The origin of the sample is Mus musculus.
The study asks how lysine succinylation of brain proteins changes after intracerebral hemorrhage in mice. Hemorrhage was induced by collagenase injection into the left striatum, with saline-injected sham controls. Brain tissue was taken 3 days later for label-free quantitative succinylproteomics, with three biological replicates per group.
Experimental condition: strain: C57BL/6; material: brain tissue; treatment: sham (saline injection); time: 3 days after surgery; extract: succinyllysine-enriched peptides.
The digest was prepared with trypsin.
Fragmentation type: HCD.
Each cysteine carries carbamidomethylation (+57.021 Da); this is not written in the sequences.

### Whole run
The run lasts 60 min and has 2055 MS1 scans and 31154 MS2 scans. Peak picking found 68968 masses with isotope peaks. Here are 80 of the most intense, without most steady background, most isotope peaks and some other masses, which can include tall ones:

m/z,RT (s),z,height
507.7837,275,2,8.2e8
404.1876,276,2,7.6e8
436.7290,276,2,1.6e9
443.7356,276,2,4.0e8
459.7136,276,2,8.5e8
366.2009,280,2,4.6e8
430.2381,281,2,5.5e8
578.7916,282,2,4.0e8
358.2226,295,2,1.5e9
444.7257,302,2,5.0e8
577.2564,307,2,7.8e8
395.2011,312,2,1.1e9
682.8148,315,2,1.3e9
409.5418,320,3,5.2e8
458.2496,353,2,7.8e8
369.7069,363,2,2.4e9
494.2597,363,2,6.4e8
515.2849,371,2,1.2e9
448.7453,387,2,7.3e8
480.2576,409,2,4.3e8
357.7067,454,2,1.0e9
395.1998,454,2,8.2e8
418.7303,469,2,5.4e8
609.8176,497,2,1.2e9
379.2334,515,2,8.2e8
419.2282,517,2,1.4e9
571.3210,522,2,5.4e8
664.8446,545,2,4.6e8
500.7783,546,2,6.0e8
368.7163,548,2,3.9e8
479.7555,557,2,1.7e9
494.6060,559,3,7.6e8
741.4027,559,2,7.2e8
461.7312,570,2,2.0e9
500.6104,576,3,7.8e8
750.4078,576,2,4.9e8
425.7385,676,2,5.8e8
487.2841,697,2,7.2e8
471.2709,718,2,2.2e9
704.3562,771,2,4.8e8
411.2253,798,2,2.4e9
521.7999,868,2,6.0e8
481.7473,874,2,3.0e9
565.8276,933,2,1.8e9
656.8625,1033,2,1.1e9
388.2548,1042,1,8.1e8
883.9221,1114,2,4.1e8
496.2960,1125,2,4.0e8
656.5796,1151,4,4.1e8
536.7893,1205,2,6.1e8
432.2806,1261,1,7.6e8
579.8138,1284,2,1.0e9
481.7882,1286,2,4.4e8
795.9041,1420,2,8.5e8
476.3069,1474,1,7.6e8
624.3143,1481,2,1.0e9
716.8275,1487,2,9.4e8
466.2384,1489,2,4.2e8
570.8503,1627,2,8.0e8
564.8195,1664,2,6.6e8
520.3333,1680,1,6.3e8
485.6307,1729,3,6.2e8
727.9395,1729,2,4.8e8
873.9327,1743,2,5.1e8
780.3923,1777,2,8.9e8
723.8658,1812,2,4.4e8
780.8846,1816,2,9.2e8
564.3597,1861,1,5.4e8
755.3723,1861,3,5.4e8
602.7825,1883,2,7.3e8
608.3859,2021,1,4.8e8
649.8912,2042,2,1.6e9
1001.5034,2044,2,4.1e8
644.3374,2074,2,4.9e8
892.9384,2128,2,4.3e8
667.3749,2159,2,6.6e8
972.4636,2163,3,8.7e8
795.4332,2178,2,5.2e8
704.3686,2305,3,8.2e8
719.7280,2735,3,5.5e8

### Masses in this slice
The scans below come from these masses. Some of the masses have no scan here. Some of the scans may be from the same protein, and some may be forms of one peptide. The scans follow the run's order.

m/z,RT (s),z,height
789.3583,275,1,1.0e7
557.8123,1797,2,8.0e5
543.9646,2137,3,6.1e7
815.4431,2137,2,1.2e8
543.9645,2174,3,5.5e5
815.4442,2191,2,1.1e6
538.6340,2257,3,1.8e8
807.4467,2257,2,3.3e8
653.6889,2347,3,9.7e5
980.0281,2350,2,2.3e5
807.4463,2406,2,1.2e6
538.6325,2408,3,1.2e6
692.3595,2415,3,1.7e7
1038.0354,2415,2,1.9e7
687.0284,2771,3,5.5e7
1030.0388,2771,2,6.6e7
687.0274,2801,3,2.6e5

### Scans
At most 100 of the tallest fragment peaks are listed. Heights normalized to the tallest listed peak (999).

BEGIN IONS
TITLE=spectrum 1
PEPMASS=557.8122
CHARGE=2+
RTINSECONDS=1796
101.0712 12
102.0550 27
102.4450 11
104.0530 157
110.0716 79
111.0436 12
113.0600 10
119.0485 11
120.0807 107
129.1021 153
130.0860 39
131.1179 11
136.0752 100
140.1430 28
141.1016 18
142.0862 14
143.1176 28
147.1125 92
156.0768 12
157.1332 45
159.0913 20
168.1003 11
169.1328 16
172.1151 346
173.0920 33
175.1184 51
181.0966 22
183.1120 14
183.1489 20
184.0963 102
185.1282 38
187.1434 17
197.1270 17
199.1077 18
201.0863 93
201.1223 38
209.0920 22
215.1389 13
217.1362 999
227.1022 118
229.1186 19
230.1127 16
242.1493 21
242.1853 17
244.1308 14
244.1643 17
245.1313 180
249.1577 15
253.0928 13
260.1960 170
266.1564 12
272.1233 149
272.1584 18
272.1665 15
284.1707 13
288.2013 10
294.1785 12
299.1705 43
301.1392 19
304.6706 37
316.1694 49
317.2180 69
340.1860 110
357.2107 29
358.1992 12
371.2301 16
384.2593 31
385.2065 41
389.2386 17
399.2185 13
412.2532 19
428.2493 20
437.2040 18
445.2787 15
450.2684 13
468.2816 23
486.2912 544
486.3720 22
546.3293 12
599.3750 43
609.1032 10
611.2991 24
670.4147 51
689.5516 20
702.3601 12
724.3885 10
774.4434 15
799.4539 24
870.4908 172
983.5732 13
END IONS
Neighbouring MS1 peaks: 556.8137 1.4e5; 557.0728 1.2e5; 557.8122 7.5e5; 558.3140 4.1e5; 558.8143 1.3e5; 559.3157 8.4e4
First choice: MIAEAIPELK, very high, 99%
Annotated peaks: 217.1362 [a2], 486.2912 [y4], 245.1313 [b2], 870.4908 [y8], 260.1960 [y2], 104.0530 [imm M], 129.1021 [y1-H2O], 272.1233 [int AEA], 227.1022 [int PE], 340.1860 [int IPE], 201.0863 [int AE], 147.1125 [y1], 670.4147 [y6], 316.1694 [b3], 157.1332 [int IA-CO], 599.3750 [y5], 385.2065 [int IAEA], 130.0860 [y1-NH3], 185.1282 [int IA], 173.0920 [int AE-CO], 102.0550 [imm E], 799.4539 [y7], 468.2816 [y4-H2O], 209.0920 [int PE-H2O], 199.1077 [int PE-CO], 242.1853 [y2-H2O], 389.2386 [y3], 371.2301 [y3-H2O], 983.5732 [y9]

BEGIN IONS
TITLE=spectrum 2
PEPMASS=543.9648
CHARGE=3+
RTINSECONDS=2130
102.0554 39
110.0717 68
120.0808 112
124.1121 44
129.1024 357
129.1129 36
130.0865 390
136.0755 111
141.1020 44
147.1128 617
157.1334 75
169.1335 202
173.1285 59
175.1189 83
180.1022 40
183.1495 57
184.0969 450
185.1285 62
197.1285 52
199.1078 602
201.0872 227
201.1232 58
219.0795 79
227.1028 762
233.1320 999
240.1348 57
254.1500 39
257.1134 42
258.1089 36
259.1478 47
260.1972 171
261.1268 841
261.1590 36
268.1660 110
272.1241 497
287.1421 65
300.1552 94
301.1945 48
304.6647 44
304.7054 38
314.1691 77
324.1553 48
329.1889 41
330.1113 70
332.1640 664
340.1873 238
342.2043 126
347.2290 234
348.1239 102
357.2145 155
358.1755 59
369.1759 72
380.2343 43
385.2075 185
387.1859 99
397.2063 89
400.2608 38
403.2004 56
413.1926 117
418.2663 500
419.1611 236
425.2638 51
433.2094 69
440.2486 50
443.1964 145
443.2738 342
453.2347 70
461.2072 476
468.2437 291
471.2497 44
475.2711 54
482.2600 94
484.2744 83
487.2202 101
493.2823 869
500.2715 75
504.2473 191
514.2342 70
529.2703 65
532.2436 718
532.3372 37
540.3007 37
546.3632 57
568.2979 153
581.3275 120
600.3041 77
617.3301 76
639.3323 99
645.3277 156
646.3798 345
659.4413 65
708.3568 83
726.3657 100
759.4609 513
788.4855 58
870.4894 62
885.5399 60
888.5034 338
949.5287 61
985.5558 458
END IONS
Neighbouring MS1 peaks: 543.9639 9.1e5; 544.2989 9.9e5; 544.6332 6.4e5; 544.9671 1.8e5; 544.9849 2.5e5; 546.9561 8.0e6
First choice: M[+15.9949]IAEAIPELK[+100.0160]ASIK, very high, 99%
Annotated peaks: 233.1320 [a2], 493.2823 [y8(2+)], 261.1268 [b2], 227.1028 [int PE], 532.2436 [b5], 332.1640 [b3], 147.1128 [y1], 199.1078 [int PE-CO], 759.4609 [y6], 418.2663 [y4], 272.1241 [int AEA], 461.2072 [b4], 985.5558 [y8], 130.0865 [y1-NH3], 129.1024 [y1-H2O], 646.3798 [y5], 888.5034 [y7], 468.2437 [b5-CH4SO], 340.1873 [int IPE], 347.2290 [y3], 201.0872 [int AE], 504.2473 [a5], 385.2075 [int IAEA], 260.1972 [y2], 645.3277 [b6], 568.2979 [int PELK[+100.0160]], 443.1964 [b4-H2O], 342.2043 [int LK[+100.0160]], 581.3275 [b6-CH4SO], 268.1660 [b3-CH4SO], 726.3657 [int PELK[+100.0160]AS], 387.1859 [int K[+100.0160]AS], 639.3323 [int PELK[+100.0160]A], 300.1552 [int K[+100.0160]A], 397.2063 [b4-CH4SO], 484.2744 [y8-H2O(2+)], 314.1691 [int IAE], 617.3301 [a6], 500.2715 [int LK[+100.0160]AS], 157.1334 [int IA-CO], 369.1759 [int K[+100.0160]AS-H2O], 514.2342 [b5-H2O], 433.2094 [a4], 870.4894 [y7-H2O], 185.1285 [int IA], 201.1232 [y4-NH3(2+)], 197.1285 [b2-CH4SO], 380.2343 [y6(2+)], 102.0554 [imm E]

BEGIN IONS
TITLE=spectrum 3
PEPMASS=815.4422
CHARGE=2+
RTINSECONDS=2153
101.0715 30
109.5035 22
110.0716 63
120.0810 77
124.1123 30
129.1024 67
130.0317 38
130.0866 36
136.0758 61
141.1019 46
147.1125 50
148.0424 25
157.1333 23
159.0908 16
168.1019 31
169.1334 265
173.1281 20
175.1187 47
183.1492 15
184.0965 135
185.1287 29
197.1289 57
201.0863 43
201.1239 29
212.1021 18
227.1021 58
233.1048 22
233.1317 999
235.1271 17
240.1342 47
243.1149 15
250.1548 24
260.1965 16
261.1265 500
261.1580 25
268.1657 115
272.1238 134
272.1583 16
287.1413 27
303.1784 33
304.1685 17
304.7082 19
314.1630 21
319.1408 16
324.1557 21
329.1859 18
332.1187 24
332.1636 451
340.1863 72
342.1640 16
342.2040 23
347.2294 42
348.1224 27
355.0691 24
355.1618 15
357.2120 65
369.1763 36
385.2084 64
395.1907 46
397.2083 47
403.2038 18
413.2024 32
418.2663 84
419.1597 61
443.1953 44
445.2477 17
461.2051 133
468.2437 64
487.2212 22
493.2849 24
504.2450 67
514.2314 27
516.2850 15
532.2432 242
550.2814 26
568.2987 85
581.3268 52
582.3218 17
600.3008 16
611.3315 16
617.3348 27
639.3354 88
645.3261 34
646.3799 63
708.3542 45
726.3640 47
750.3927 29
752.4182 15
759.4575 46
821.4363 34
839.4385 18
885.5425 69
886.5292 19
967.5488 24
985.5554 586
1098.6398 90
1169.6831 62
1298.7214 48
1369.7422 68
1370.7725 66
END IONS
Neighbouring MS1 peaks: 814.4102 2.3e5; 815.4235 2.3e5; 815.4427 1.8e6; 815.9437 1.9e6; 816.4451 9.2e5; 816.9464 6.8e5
The same neutral mass as scan 2, in a different charge state and at about the same time. The peaks in common include that scan's y1, y2, y3, y4, y5, y6, y8 and y8(2+).
First choice: M[+15.9949]IAEAIPELK[+100.0160]ASIK, very high, 99%
Annotated peaks: 233.1317 [a2], 985.5554 [y8], 261.1265 [b2], 332.1636 [b3], 532.2432 [b5], 272.1238 [int AEA], 461.2051 [b4], 268.1657 [b3-CH4SO], 1098.6398 [y9], 639.3354 [int PELK[+100.0160]A], 568.2987 [int PELK[+100.0160]], 418.2663 [y4], 340.1863 [int IPE], 1369.7422 [y12], 129.1024 [y1-H2O], 504.2450 [a5], 468.2437 [b5-CH4SO], 385.2084 [int IAEA], 646.3799 [y5], 1169.6831 [y10], 227.1021 [int PE], 197.1289 [b2-CH4SO], 581.3268 [b6-CH4SO], 147.1125 [y1], 1298.7214 [y11], 397.2083 [b4-CH4SO], 726.3640 [int PELK[+100.0160]AS], 759.4575 [y6], 443.1953 [b4-H2O], 201.0863 [int AE], 347.2294 [y3], 130.0866 [y1-NH3], 645.3261 [b6], 185.1287 [int IA], 201.1239 [int SI], 617.3348 [a6], 514.2314 [b5-H2O], 493.2849 [y8(2+)], 967.5488 [y8-H2O], 342.2040 [int LK[+100.0160]], 157.1333 [int IA-CO], 173.1281 [int SI-CO], 304.1685 [a3], 272.1583 [int ASI], 260.1965 [y2], 243.1149 [b2-H2O]

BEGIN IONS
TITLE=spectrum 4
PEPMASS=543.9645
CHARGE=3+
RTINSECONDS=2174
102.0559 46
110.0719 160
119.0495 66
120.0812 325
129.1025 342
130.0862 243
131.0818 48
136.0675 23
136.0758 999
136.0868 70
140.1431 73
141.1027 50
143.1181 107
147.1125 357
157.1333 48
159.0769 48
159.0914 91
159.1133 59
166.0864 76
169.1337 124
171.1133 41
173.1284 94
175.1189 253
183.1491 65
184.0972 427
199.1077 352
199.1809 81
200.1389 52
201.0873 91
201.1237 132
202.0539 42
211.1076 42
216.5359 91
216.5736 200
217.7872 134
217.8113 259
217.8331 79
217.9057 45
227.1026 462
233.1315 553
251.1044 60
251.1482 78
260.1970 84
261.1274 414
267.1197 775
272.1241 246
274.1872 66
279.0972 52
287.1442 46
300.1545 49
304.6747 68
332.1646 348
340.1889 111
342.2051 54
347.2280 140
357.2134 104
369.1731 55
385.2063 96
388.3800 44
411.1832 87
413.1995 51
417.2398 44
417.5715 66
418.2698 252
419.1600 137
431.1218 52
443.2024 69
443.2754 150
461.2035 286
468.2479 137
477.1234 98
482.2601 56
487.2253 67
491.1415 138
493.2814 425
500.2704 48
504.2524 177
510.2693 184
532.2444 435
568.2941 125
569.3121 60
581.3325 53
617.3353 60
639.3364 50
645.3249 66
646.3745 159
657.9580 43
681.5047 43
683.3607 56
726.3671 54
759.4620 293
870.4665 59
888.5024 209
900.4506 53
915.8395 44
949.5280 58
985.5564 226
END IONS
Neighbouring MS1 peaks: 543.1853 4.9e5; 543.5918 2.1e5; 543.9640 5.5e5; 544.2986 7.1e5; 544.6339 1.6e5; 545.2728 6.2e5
Same precursor as scan 2. Shared peaks include that scan's y2, y3, y4, y5, y6, y7, y8 and y8(2+).
First choice: M[+15.9949]IAEAIPELK[+100.0160]ASIK, very high, 99%
Annotated peaks: 233.1315 [a2], 532.2444 [b5], 493.2814 [y8(2+)], 261.1274 [b2], 147.1125 [y1], 332.1646 [b3], 129.1025 [y1-H2O], 759.4620 [y6], 461.2035 [b4], 418.2698 [y4], 272.1241 [int AEA], 130.0862 [y1-NH3], 985.5564 [y8], 888.5024 [y7], 504.2524 [a5], 646.3745 [y5], 347.2280 [y3], 468.2479 [b5-CH4SO], 201.1237 [y4-NH3(2+)], 568.2941 [int PELK[+100.0160]], 340.1889 [int IPE], 385.2063 [int IAEA], 260.1970 [y2], 443.2024 [b4-H2O], 645.3249 [b6], 617.3353 [a6], 726.3671 [int PELK[+100.0160]AS], 581.3325 [b6-CH4SO], 639.3364 [int PELK[+100.0160]A], 500.2704 [int LK[+100.0160]AS], 102.0559 [imm E]

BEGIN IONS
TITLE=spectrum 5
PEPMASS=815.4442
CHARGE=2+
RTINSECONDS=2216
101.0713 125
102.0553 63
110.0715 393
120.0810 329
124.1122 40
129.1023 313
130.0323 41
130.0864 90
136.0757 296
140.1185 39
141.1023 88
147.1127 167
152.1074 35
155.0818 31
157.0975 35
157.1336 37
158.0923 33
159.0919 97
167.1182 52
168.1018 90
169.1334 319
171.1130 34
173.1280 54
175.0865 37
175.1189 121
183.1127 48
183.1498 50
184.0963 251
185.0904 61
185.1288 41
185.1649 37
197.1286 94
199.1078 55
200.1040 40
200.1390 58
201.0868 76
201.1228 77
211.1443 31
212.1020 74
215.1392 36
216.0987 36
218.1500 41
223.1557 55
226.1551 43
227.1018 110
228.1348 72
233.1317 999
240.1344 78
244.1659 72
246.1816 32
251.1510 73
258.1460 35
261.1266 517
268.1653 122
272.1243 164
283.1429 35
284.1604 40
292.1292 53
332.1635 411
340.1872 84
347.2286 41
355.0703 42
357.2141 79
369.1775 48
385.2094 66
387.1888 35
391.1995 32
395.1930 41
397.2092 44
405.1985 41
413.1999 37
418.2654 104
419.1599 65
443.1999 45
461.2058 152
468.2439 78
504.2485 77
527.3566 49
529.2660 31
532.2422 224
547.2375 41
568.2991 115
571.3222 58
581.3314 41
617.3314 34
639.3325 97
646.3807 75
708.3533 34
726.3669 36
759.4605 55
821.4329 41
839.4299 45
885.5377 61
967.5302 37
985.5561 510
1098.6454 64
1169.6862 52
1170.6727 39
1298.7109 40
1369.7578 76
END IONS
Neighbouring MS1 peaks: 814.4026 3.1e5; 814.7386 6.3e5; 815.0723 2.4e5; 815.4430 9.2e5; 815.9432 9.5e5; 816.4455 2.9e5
Same neutral mass as scan 2, in a different charge state. Shared peaks include scan 2's b4, b5, y1, y3, y4, y5, y6 and y8.
First choice: M[+15.9949]IAEAIPELK[+100.0160]ASIK, very high, 99%
Annotated peaks: 233.1317 [a2], 261.1266 [b2], 985.5561 [y8], 332.1635 [b3], 129.1023 [y1-H2O], 532.2422 [b5], 147.1127 [y1], 272.1243 [int AEA], 461.2058 [b4], 268.1653 [b3-CH4SO], 568.2991 [int PELK[+100.0160]], 418.2654 [y4], 639.3325 [int PELK[+100.0160]A], 197.1286 [b2-CH4SO], 130.0864 [y1-NH3], 340.1872 [int IPE], 468.2439 [b5-CH4SO], 504.2485 [a5], 1369.7578 [y12], 646.3807 [y5], 385.2094 [int IAEA], 1098.6454 [y9], 102.0553 [imm E], 759.4605 [y6], 1169.6862 [y10], 369.1775 [int K[+100.0160]AS-H2O], 443.1999 [b4-H2O], 397.2092 [b4-CH4SO], 581.3314 [b6-CH4SO], 347.2286 [y3], 1298.7109 [y11], 726.3669 [int PELK[+100.0160]AS], 387.1888 [int K[+100.0160]AS]

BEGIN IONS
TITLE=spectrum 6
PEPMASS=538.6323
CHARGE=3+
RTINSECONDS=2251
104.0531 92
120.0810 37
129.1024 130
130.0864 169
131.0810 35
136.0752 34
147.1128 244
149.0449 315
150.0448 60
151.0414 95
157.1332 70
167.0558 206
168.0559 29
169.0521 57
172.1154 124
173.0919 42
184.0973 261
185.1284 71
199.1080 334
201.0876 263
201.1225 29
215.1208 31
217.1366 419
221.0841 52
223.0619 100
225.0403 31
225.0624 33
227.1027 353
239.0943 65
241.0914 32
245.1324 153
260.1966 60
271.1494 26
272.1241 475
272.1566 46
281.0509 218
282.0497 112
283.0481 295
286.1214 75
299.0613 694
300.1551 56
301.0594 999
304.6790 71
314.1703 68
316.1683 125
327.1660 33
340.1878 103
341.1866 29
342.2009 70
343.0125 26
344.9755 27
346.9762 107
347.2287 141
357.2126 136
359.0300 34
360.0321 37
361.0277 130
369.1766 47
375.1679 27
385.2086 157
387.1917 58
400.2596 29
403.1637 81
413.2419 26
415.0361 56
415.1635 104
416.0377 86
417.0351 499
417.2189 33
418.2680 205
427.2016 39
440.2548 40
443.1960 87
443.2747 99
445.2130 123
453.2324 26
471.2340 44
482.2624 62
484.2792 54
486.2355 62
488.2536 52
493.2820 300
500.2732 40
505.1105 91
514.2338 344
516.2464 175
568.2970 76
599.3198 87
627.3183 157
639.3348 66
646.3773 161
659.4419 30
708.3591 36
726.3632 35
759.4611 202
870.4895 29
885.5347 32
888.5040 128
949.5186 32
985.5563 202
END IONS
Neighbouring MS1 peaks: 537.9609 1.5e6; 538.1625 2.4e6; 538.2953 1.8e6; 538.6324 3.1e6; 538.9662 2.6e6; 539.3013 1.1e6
Against scan 3, this peptide measures about 15.99 Da lighter. Shared peaks include scan 3's y1, y2, y3, y4, y5, y6, y8 and y8(2+). Shifted by that mass: scan 3's b2 to 245.1324, b3 to 316.1683, b4 to 445.2130, b5 to 516.2464.
First choice: MIAEAIPELK[+100.0160]ASIK, very high, 99%
Annotated peaks: 272.1241 [int AEA], 217.1366 [a2], 493.2820 [y8(2+)], 147.1128 [y1], 418.2680 [y4], 759.4611 [y6], 985.5563 [y8], 516.2464 [b5], 130.0864 [y1-NH3], 646.3773 [y5], 385.2086 [int IAEA], 245.1324 [b2], 347.2287 [y3], 129.1024 [y1-H2O], 888.5040 [y7], 316.1683 [b3], 445.2130 [b4], 340.1878 [int IPE], 104.0531 [imm M], 568.2970 [int PELK[+100.0160]], 314.1703 [int IAE], 639.3348 [int PELK[+100.0160]A], 260.1966 [y2], 484.2792 [y8-H2O(2+)], 488.2536 [a5], 500.2732 [int LK[+100.0160]AS], 427.2016 [b4-H2O], 726.3632 [int PELK[+100.0160]AS], 417.2189 [a4], 870.4895 [y7-H2O], 400.2596 [y4-H2O], 201.1225 [y4-NH3(2+)], 413.2419 [int LK[+100.0160]A]

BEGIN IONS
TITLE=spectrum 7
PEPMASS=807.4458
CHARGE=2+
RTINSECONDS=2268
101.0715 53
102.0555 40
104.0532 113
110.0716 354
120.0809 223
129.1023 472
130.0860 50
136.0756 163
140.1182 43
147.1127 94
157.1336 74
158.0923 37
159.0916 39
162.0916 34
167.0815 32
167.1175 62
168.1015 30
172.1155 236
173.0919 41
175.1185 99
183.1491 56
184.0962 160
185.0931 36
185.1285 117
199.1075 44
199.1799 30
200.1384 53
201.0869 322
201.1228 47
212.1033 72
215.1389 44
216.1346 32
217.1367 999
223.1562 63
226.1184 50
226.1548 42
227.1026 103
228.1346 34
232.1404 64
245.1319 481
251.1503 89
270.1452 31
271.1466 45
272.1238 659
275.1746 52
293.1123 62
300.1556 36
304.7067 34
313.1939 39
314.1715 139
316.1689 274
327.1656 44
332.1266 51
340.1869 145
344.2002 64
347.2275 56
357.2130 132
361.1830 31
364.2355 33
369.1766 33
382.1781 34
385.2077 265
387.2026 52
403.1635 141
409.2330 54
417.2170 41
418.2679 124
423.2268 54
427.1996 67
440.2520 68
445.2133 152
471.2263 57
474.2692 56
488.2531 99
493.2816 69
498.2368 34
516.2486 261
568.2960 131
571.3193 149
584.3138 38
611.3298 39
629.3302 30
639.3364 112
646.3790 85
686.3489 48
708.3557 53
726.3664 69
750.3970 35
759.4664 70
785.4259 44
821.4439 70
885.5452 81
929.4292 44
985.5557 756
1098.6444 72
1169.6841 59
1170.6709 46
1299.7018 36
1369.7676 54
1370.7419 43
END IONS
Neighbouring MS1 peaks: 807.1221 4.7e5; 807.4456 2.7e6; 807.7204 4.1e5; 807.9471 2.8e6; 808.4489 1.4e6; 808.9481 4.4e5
Same neutral mass as scan 6, at another charge and at about the same time. Recurring here: that scan's b5, y1, y3, y4, y5, y6, y8 and y8(2+).
First choice: MIAEAIPELK[+100.0160]ASIK, very high, 99%
Annotated peaks: 217.1367 [a2], 985.5557 [y8], 272.1238 [int AEA], 245.1319 [b2], 129.1023 [y1-H2O], 316.1689 [b3], 385.2077 [int IAEA], 516.2486 [b5], 445.2133 [b4], 340.1869 [int IPE], 314.1715 [int IAE], 568.2960 [int PELK[+100.0160]], 418.2679 [y4], 104.0532 [imm M], 639.3364 [int PELK[+100.0160]A], 488.2531 [a5], 147.1127 [y1], 646.3790 [y5], 1098.6444 [y9], 759.4664 [y6], 493.2816 [y8(2+)], 726.3664 [int PELK[+100.0160]AS], 427.1996 [b4-H2O], 1169.6841 [y10], 347.2275 [y3], 1369.7676 [y12], 130.0860 [y1-NH3], 417.2170 [a4], 102.0555 [imm E], 611.3298 [b6-H2O], 498.2368 [b5-H2O], 629.3302 [b6]

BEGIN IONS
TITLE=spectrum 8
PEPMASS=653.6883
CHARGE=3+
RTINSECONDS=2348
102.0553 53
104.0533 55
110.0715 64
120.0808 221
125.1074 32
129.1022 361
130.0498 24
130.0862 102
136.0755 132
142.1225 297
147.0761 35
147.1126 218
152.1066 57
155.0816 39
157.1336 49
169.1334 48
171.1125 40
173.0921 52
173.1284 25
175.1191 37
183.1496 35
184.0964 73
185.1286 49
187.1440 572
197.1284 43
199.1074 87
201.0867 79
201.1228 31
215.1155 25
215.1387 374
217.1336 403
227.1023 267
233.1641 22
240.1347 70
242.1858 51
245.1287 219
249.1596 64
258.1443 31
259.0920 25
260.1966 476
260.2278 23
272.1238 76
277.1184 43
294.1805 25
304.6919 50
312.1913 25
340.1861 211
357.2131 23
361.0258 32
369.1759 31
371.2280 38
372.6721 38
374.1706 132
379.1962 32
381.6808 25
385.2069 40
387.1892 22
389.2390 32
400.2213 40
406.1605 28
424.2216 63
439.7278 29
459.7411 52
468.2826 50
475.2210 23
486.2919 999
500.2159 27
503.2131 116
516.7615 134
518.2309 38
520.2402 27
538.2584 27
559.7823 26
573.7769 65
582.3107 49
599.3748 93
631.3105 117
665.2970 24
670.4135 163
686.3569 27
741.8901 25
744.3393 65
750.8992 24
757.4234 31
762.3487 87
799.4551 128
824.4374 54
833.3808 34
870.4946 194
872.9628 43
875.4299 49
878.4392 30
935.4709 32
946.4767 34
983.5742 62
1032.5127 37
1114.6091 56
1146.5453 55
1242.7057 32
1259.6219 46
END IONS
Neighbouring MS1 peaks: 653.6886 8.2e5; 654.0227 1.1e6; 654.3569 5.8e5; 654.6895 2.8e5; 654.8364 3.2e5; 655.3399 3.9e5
Against scan 1, this peptide measures about 844.43 Da heavier. The peaks in common include that scan's y2, y3, y4, y5, y6, y7, y8 and y9.
First choice: ITPFEEKMIAEAIPELK, very high, 99%
Annotated peaks: 486.2919 [y4], 187.1440 [a2], 260.1966 [y2], 217.1336 [int PF-CO], 215.1387 [b2], 129.1022 [y1-H2O], 227.1023 [int PE], 120.0808 [imm F], 245.1287 [int PF], 147.1126 [y1], 340.1861 [int IPE], 870.4946 [y8], 670.4135 [y6], 374.1706 [int PFE], 799.4551 [y7], 631.3105 [int PFEEK], 503.2131 [int PFEE], 130.0862 [y1-NH3], 599.3748 [y5], 199.1074 [int TP], 762.3487 [int PFEEKM], 201.0867 [int AE], 272.1238 [int AEA], 240.1347 [int EK-H2O], 983.5742 [y9], 1114.6091 [y10], 104.0533 [imm M], 824.4374 [y14(2+)], 102.0553 [imm E], 173.0921 [int AE-CO], 242.1858 [y2-H2O], 468.2826 [y4-H2O], 157.1336 [int IA-CO], 582.3107 [y15(3+)], 185.1286 [int IA], 197.1284 [b2-H2O], 872.9628 [y15(2+)], 277.1184 [int FE], 171.1125 [int TP-CO], 385.2069 [int IAEA], 371.2280 [y3-H2O], 518.2309 [int EEKM], 389.2390 [y3], 1242.7057 [y11], 258.1443 [int EK], 369.1759 [int EEK-H2O], 406.1605 [int FEE], 294.1805 [b3-H2O], 312.1913 [b3], 259.0920 [int EE], 741.8901 [y13-H2O(2+)], 750.8992 [y13(2+)], 475.2210 [int TPFE], 387.1892 [int EEK]

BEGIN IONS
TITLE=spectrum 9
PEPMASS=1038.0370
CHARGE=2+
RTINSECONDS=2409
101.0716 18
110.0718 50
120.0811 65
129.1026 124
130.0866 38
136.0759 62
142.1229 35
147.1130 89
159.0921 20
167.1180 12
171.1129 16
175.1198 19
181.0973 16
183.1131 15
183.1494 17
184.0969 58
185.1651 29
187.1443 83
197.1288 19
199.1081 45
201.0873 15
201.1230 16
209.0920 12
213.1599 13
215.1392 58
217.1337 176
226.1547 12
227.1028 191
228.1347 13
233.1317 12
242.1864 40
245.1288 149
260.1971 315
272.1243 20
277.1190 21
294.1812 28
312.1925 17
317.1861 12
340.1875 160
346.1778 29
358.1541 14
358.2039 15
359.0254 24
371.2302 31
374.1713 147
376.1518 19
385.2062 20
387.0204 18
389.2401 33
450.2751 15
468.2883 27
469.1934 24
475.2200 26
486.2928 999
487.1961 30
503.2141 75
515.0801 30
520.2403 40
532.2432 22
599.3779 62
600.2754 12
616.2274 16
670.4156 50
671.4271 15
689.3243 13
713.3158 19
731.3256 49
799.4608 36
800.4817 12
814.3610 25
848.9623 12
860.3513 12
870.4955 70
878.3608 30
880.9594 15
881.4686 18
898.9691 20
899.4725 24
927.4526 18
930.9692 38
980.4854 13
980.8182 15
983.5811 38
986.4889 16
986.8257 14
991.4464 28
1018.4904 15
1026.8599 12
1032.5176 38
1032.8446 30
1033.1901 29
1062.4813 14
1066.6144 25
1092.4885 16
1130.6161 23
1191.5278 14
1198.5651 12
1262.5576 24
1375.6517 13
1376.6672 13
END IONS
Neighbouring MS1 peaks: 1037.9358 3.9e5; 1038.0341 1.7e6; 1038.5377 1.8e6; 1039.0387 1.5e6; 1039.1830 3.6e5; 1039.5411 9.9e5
Against scan 8, this peptide measures about 116.02 Da heavier. The peaks in common include that scan's y2, y3, y4, y5, y6, y7, y8 and y9. Moved by the same mass, divided by the ion's charge: scan 8's y15(2+) to 930.9692.
First choice: ITPFEEK[+100.0160]M[+15.9949]IAEAIPELK, very high, 99%
Annotated peaks: 486.2928 [y4], 260.1971 [y2], 227.1028 [int PE], 217.1337 [int PF-CO], 340.1875 [int IPE], 245.1288 [int PF], 374.1713 [int PFE], 129.1026 [y1-H2O], 147.1130 [y1], 187.1443 [a2], 503.2141 [int PFEE], 870.4955 [y8], 120.0811 [imm F], 599.3779 [y5], 215.1392 [b2], 670.4156 [y6], 731.3256 [int PFEEK[+100.0160]], 199.1081 [int TP], 242.1864 [y2-H2O], 130.0866 [y1-NH3], 930.9692 [y15(2+)], 983.5811 [y9], 799.4608 [y7], 389.2401 [y3], 371.2302 [y3-H2O], 878.3608 [int PFEEK[+100.0160]M[+15.9949]], 346.1778 [int TPF], 294.1812 [b3-H2O], 475.2200 [int TPFE], 1066.6144 [y10-CH4SO], 899.4725 [y15-CH4SO(2+) isotope], 1130.6161 [y10], 277.1190 [int FE], 272.1243 [int AEA], 385.2062 [int IAEA], 898.9691 [y15-CH4SO(2+)], 376.1518 [int K[+100.0160]M[+15.9949]], 197.1288 [b2-H2O], 927.4526 [b7-H2O], 312.1925 [b3], 181.0973 [int TP-H2O], 171.1129 [int TP-CO], 1092.4885 [b8], 201.0873 [int AE], 209.0920 [int PE-H2O]

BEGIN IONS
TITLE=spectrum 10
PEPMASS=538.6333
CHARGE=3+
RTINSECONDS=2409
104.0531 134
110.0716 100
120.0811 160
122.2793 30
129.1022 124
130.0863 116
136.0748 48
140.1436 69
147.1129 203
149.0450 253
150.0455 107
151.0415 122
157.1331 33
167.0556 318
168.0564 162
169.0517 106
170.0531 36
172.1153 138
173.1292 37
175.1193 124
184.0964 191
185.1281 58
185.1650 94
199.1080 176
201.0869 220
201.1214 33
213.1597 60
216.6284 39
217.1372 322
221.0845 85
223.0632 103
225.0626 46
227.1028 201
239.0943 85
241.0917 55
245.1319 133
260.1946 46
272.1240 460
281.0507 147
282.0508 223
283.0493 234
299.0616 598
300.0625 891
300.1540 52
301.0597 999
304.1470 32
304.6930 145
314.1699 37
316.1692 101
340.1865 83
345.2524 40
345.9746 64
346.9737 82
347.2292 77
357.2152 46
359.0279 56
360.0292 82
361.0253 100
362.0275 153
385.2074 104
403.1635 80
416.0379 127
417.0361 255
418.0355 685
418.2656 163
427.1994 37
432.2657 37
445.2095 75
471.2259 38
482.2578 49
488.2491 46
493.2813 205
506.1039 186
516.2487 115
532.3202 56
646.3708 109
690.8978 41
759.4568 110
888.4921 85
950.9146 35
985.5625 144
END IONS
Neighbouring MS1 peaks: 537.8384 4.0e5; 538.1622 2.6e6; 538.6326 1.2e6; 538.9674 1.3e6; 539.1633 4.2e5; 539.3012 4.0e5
Same neutral mass as scan 7, in a different charge state, but 2 min later. Shared peaks include scan 7's b5, y1, y3, y4, y5, y6, y8 and y8(2+).
First choice: MIAEAIPELK[+100.0160]ASIK, very high, 99%
Annotated peaks: 217.1372 [a2], 493.2813 [y8(2+)], 147.1129 [y1], 418.2656 [y4], 985.5625 [y8], 104.0531 [imm M], 245.1319 [b2], 129.1022 [y1-H2O], 130.0863 [y1-NH3], 516.2487 [b5], 759.4568 [y6], 646.3708 [y5], 316.1692 [b3], 888.4921 [y7], 347.2292 [y3], 445.2095 [b4], 260.1946 [y2], 427.1994 [b4-H2O], 201.1214 [y4-NH3(2+)]

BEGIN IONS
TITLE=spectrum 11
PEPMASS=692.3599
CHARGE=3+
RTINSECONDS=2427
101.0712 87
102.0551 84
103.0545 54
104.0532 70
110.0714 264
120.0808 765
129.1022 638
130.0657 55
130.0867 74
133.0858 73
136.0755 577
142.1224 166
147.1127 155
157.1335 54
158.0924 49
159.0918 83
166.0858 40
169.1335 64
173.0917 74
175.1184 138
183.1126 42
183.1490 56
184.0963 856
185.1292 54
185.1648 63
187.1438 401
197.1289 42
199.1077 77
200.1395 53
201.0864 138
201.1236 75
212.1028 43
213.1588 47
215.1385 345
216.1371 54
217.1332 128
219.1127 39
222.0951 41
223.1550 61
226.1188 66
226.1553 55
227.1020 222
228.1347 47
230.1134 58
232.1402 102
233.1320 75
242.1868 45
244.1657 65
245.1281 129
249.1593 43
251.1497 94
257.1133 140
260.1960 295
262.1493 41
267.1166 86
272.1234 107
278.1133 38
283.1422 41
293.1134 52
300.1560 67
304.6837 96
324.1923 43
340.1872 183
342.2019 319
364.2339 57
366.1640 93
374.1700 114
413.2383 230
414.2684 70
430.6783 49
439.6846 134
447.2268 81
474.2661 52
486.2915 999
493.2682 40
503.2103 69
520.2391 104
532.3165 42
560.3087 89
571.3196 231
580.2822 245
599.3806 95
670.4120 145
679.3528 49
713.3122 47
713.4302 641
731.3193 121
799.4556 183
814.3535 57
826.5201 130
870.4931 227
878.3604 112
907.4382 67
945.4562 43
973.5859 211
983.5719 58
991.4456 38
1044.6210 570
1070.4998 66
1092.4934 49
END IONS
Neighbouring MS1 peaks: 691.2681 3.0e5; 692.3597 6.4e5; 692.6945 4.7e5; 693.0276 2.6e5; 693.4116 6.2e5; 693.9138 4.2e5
Same neutral mass as scan 9, in a different charge state and at about the same time. The peaks in common include that scan's y1, y2, y4, y5, y6, y7, y8 and y9.
First choice: ITPFEEK[+100.0160]M[+15.9949]IAEAIPELK, very high, 99%
Annotated peaks: 486.2915 [y4], 120.0808 [imm F], 129.1022 [y1-H2O], 187.1438 [a2], 215.1385 [b2], 260.1960 [y2], 870.4931 [y8], 340.1872 [int IPE], 799.4556 [y7], 147.1127 [y1], 670.4120 [y6], 731.3193 [int PFEEK[+100.0160]], 374.1700 [int PFE], 878.3604 [int PFEEK[+100.0160]M[+15.9949]], 272.1234 [int AEA], 599.3806 [y5], 102.0551 [imm E], 130.0867 [y1-NH3], 104.0532 [imm M], 503.2103 [int PFEE], 983.5719 [y9], 1092.4934 [b8], 242.1868 [y2-H2O], 945.4562 [b7], 197.1289 [b2-H2O]

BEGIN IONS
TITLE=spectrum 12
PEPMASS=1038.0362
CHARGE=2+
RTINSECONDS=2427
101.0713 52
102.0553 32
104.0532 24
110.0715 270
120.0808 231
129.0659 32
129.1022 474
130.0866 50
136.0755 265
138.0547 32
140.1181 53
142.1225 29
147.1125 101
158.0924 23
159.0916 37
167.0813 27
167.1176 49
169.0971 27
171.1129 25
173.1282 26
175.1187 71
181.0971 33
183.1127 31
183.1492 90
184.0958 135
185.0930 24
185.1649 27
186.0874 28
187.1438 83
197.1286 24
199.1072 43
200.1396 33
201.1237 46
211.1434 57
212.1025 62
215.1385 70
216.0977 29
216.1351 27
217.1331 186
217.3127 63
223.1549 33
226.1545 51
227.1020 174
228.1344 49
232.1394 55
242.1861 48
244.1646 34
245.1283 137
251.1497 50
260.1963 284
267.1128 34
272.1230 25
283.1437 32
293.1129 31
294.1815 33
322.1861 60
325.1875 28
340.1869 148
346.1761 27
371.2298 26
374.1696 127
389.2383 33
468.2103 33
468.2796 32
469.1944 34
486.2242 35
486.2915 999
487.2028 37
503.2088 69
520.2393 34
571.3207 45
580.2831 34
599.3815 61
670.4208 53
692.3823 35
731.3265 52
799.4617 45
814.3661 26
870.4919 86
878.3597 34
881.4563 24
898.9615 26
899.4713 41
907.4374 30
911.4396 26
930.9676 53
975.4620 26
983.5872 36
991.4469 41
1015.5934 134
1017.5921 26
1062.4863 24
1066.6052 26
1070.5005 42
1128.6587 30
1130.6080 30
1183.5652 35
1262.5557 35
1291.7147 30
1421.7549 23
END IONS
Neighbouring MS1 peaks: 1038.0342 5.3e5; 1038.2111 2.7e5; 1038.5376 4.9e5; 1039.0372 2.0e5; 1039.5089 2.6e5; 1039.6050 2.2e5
The same neutral mass as scan 11, in a different charge state and at about the same time. The peaks in common include that scan's b2, y1, y2, y4, y5, y7 and y8.
First choice: ITPFEEK[+100.0160]M[+15.9949]IAEAIPELK, very high, 99%
Annotated peaks: 486.2915 [y4], 129.1022 [y1-H2O], 260.1963 [y2], 120.0808 [imm F], 340.1869 [int IPE], 374.1696 [int PFE], 147.1125 [y1], 870.4919 [y8], 187.1438 [a2], 215.1385 [b2], 599.3815 [y5], 930.9676 [y15(2+)], 731.3265 [int PFEEK[+100.0160]], 130.0866 [y1-NH3], 242.1861 [y2-H2O], 799.4617 [y7], 487.2028 [int EEK[+100.0160]], 469.1944 [int EEK[+100.0160]-H2O], 878.3597 [int PFEEK[+100.0160]M[+15.9949]], 294.1815 [b3-H2O], 389.2383 [y3], 468.2796 [y4-H2O], 102.0553 [imm E], 1130.6080 [y10], 346.1761 [int TPF], 371.2298 [y3-H2O], 272.1230 [int AEA], 104.0532 [imm M], 197.1286 [b2-H2O]

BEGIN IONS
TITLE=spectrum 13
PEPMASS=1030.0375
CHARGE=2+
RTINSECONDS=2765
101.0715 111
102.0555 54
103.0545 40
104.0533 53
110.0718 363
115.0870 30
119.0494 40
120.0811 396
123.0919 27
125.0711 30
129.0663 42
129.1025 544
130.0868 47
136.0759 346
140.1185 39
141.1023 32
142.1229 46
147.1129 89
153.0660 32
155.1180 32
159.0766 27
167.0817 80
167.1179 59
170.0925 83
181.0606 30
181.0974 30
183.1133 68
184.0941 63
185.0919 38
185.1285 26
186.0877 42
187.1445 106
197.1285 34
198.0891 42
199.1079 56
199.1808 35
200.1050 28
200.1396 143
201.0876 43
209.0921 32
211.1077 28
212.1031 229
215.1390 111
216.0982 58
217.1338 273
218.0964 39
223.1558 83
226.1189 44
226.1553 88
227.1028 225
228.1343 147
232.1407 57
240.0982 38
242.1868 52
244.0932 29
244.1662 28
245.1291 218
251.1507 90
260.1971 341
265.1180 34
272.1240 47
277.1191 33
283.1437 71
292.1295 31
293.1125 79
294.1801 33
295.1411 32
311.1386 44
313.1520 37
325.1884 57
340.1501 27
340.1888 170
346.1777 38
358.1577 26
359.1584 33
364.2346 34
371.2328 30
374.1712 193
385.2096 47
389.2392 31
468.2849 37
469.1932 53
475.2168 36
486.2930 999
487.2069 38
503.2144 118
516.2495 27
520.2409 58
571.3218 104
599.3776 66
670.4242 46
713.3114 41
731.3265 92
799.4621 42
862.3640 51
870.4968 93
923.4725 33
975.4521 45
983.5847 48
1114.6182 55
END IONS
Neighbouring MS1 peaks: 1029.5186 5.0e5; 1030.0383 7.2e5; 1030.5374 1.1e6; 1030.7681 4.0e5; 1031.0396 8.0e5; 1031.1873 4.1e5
Compared with scan 12, this peptide measures about 16.00 Da lighter. Shared peaks include scan 12's b2, y1, y2, y3, y4, y5, y7 and y8. Shifted by that mass: scan 12's y10 to 1114.6182.
First choice: ITPFEEK[+100.0160]MIAEAIPELK, very high, 99%
Annotated peaks: 486.2930 [y4], 129.1025 [y1-H2O], 120.0811 [imm F], 260.1971 [y2], 374.1712 [int PFE], 340.1888 [int IPE], 503.2144 [int PFEE], 215.1390 [b2], 187.1445 [a2], 870.4968 [y8], 731.3265 [int PFEEK[+100.0160]], 147.1129 [y1], 599.3776 [y5], 1114.6182 [y10], 102.0555 [imm E], 104.0533 [imm M], 469.1932 [int EEK[+100.0160]-H2O], 242.1868 [y2-H2O], 862.3640 [int PFEEK[+100.0160]M], 983.5847 [y9], 385.2096 [int IAEA], 130.0868 [y1-NH3], 272.1240 [int AEA], 799.4621 [y7], 346.1777 [int TPF], 487.2069 [int EEK[+100.0160]], 468.2849 [y4-H2O], 475.2168 [int TPFE], 197.1285 [b2-H2O], 294.1801 [b3-H2O], 389.2392 [y3], 371.2328 [y3-H2O]

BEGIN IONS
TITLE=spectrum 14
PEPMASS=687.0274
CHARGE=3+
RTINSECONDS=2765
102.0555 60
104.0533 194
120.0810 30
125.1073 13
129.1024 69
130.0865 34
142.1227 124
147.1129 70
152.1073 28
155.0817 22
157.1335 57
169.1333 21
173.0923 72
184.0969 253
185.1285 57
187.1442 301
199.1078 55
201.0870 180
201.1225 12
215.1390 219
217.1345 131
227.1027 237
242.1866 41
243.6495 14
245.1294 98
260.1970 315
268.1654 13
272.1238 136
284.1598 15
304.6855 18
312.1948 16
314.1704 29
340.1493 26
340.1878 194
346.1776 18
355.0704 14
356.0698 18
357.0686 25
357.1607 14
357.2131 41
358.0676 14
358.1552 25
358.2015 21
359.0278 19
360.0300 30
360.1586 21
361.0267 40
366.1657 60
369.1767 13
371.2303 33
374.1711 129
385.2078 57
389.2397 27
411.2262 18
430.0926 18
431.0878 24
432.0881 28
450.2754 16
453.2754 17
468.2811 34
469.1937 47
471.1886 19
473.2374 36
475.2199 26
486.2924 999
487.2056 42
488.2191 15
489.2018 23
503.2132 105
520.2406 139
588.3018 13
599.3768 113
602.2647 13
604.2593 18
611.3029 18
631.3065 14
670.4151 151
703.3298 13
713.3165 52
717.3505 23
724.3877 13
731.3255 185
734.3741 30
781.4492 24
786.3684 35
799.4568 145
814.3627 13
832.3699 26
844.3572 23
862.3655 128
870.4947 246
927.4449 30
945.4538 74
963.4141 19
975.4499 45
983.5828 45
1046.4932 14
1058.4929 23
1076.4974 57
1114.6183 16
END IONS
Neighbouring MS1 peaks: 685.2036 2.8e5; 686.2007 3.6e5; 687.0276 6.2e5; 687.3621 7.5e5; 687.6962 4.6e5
The same neutral mass as scan 13, in a different charge state and at about the same time. The peaks in common include that scan's y2, y3, y4, y5, y7, y8, y9 and y10.
First choice: ITPFEEK[+100.0160]MIAEAIPELK, very high, 99%
Annotated peaks: 486.2924 [y4], 260.1970 [y2], 187.1442 [a2], 870.4947 [y8], 227.1027 [int PE], 215.1390 [b2], 104.0533 [imm M], 340.1878 [int IPE], 731.3255 [int PFEEK[+100.0160]], 201.0870 [int AE], 670.4151 [y6], 799.4568 [y7], 272.1238 [int AEA], 217.1345 [int PF-CO], 374.1711 [int PFE], 862.3655 [int PFEEK[+100.0160]M], 599.3768 [y5], 503.2132 [int PFEE], 245.1294 [int PF], 945.4538 [b7], 173.0923 [int AE-CO], 147.1129 [y1], 129.1024 [y1-H2O], 102.0555 [imm E], 157.1335 [int IA-CO], 385.2078 [int IAEA], 1076.4974 [b8], 185.1285 [int IA], 199.1078 [int TP], 469.1937 [int EEK[+100.0160]-H2O], 983.5828 [y9], 487.2056 [int EEK[+100.0160]], 242.1866 [y2-H2O], 130.0865 [y1-NH3], 468.2811 [y4-H2O], 371.2303 [y3-H2O], 927.4449 [b7-H2O], 120.0810 [imm F], 314.1704 [int IAE], 389.2397 [y3], 475.2199 [int TPFE], 781.4492 [y7-H2O], 1058.4929 [b8-H2O], 489.2018 [int EK[+100.0160]M], 717.3505 [b6], 360.1586 [int K[+100.0160]M], 471.1886 [int EK[+100.0160]M-H2O], 411.2262 [int EAIP], 346.1776 [int TPF], 1114.6183 [y10], 312.1948 [b3], 243.6495 [y4(2+)], 588.3018 [b5]

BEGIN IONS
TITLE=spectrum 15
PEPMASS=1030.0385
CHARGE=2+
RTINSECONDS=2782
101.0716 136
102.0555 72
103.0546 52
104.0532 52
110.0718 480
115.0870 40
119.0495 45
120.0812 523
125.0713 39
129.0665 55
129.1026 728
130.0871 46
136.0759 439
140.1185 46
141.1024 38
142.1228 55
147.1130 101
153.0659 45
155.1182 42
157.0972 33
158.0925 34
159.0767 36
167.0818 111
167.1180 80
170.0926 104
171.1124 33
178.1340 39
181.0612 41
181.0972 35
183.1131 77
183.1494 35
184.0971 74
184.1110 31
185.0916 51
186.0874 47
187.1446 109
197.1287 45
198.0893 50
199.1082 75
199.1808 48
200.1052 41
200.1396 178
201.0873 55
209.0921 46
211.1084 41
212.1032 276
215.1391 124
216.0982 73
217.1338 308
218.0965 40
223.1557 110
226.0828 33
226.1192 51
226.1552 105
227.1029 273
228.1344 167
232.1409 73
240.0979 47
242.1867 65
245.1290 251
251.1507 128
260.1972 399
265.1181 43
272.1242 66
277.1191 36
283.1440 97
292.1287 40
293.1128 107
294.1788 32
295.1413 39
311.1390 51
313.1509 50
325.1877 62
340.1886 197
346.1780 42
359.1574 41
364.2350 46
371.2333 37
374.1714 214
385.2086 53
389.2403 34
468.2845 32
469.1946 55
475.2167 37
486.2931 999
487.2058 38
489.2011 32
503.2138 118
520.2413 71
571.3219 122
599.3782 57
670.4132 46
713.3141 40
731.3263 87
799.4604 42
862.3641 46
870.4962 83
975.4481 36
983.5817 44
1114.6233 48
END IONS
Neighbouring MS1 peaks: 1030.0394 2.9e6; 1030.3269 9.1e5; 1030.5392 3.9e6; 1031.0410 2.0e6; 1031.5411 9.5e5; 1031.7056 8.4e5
Same precursor as scan 13 and at about the same time. The peaks in common include scan 13's y2, y3, y4, y5, y7, y8, y9 and y10.
First choice: ITPFEEK[+100.0160]MIAEAIPELK, very high, 99%
Annotated peaks: 486.2931 [y4], 129.1026 [y1-H2O], 120.0812 [imm F], 260.1972 [y2], 374.1714 [int PFE], 340.1886 [int IPE], 215.1391 [b2], 503.2138 [int PFEE], 187.1446 [a2], 147.1130 [y1], 731.3263 [int PFEEK[+100.0160]], 870.4962 [y8], 102.0555 [imm E], 272.1242 [int AEA], 242.1867 [y2-H2O], 599.3782 [y5], 469.1946 [int EEK[+100.0160]-H2O], 385.2086 [int IAEA], 104.0532 [imm M], 1114.6233 [y10], 130.0871 [y1-NH3], 670.4132 [y6], 862.3641 [int PFEEK[+100.0160]M], 197.1287 [b2-H2O], 983.5817 [y9], 799.4604 [y7], 346.1780 [int TPF], 487.2058 [int EEK[+100.0160]], 371.2333 [y3-H2O], 475.2167 [int TPFE], 389.2403 [y3], 294.1788 [b3-H2O], 468.2845 [y4-H2O], 489.2011 [int EK[+100.0160]M]

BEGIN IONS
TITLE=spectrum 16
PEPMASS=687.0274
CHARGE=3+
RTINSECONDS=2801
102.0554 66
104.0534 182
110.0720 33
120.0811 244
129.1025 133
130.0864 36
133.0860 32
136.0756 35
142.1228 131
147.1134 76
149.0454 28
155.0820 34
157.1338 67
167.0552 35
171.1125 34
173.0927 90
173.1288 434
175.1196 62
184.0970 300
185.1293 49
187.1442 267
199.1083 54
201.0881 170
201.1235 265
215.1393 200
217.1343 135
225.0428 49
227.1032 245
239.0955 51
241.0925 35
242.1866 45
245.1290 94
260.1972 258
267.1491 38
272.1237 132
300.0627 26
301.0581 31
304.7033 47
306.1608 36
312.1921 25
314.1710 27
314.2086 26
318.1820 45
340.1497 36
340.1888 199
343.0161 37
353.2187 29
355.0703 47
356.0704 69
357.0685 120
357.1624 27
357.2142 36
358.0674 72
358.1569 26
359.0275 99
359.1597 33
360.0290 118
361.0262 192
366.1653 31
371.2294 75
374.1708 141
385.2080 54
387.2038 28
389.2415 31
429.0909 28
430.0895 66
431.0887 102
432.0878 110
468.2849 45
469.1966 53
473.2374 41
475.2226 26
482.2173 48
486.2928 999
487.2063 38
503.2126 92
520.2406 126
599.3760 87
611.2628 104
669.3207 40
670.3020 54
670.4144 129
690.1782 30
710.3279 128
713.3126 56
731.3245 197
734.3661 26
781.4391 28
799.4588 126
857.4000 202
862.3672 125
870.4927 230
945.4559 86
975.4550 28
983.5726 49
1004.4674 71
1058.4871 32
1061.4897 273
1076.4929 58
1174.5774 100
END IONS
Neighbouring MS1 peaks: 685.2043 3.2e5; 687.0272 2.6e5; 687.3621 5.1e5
The same precursor as scan 14. Recurring here: scan 14's y2, y3, y4, y5, y6, y7, y8 and y9.
First choice: ITPFEEK[+100.0160]MIAEAIPELK, very high, 99%
Annotated peaks: 486.2928 [y4], 187.1442 [a2], 260.1972 [y2], 120.0811 [imm F], 870.4927 [y8], 215.1393 [b2], 340.1888 [int IPE], 731.3245 [int PFEEK[+100.0160]], 104.0534 [imm M], 374.1708 [int PFE], 129.1025 [y1-H2O], 272.1237 [int AEA], 670.4144 [y6], 799.4588 [y7], 862.3672 [int PFEEK[+100.0160]M], 503.2126 [int PFEE], 599.3760 [y5], 945.4559 [b7], 147.1134 [y1], 371.2294 [y3-H2O], 102.0554 [imm E], 1076.4929 [b8], 385.2080 [int IAEA], 469.1966 [int EEK[+100.0160]-H2O], 983.5726 [y9], 468.2849 [y4-H2O], 242.1866 [y2-H2O], 473.2374 [b7(2+)], 487.2063 [int EEK[+100.0160]], 130.0864 [y1-NH3], 1058.4871 [b8-H2O], 389.2415 [y3], 781.4391 [y7-H2O], 314.1710 [int IAE], 475.2226 [int TPFE], 312.1921 [b3]
Likely interfering peptide: SIIGFFVECFR [z=2] - 175.1196 [y1], 201.1235 [b2], 314.2086 [b3], 482.2173 [y3], 611.2628 [y4], 710.3279 [y5], 857.4000 [y6], 1004.4674 [y7], 1061.4897 [y8], 1174.5774 [y9]

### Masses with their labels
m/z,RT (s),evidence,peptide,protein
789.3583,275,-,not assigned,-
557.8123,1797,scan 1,MIAEAIPELK,Mdh2
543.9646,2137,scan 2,M[+15.9949]IAEAIPELK[+100.0160]ASIK,Mdh2
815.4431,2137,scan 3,M[+15.9949]IAEAIPELK[+100.0160]ASIK,Mdh2
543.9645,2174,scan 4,M[+15.9949]IAEAIPELK[+100.0160]ASIK,Mdh2
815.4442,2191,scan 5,M[+15.9949]IAEAIPELK[+100.0160]ASIK,Mdh2
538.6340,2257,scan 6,MIAEAIPELK[+100.0160]ASIK,Mdh2
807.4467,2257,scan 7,MIAEAIPELK[+100.0160]ASIK,Mdh2
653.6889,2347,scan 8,ITPFEEKMIAEAIPELK,Mdh2
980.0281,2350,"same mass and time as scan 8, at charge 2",ITPFEEKMIAEAIPELK,Mdh2
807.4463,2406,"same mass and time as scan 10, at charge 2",MIAEAIPELK[+100.0160]ASIK,Mdh2
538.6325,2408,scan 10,MIAEAIPELK[+100.0160]ASIK,Mdh2
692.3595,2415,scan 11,ITPFEEK[+100.0160]M[+15.9949]IAEAIPELK,Mdh2
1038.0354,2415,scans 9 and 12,ITPFEEK[+100.0160]M[+15.9949]IAEAIPELK,Mdh2
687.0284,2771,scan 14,ITPFEEK[+100.0160]MIAEAIPELK,Mdh2
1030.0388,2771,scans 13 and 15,ITPFEEK[+100.0160]MIAEAIPELK,Mdh2
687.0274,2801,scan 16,ITPFEEK[+100.0160]MIAEAIPELK,Mdh2

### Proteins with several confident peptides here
- Scans 1, 2, 3, 4, 5, 6, 7, 8, 9, 10, 11, 12, 13, 14, 15 and 16: 3 peptides of Malate dehydrogenase, mitochondrial (Mdh2, P08249). These scans cover residues 308-328 of its 338 residues.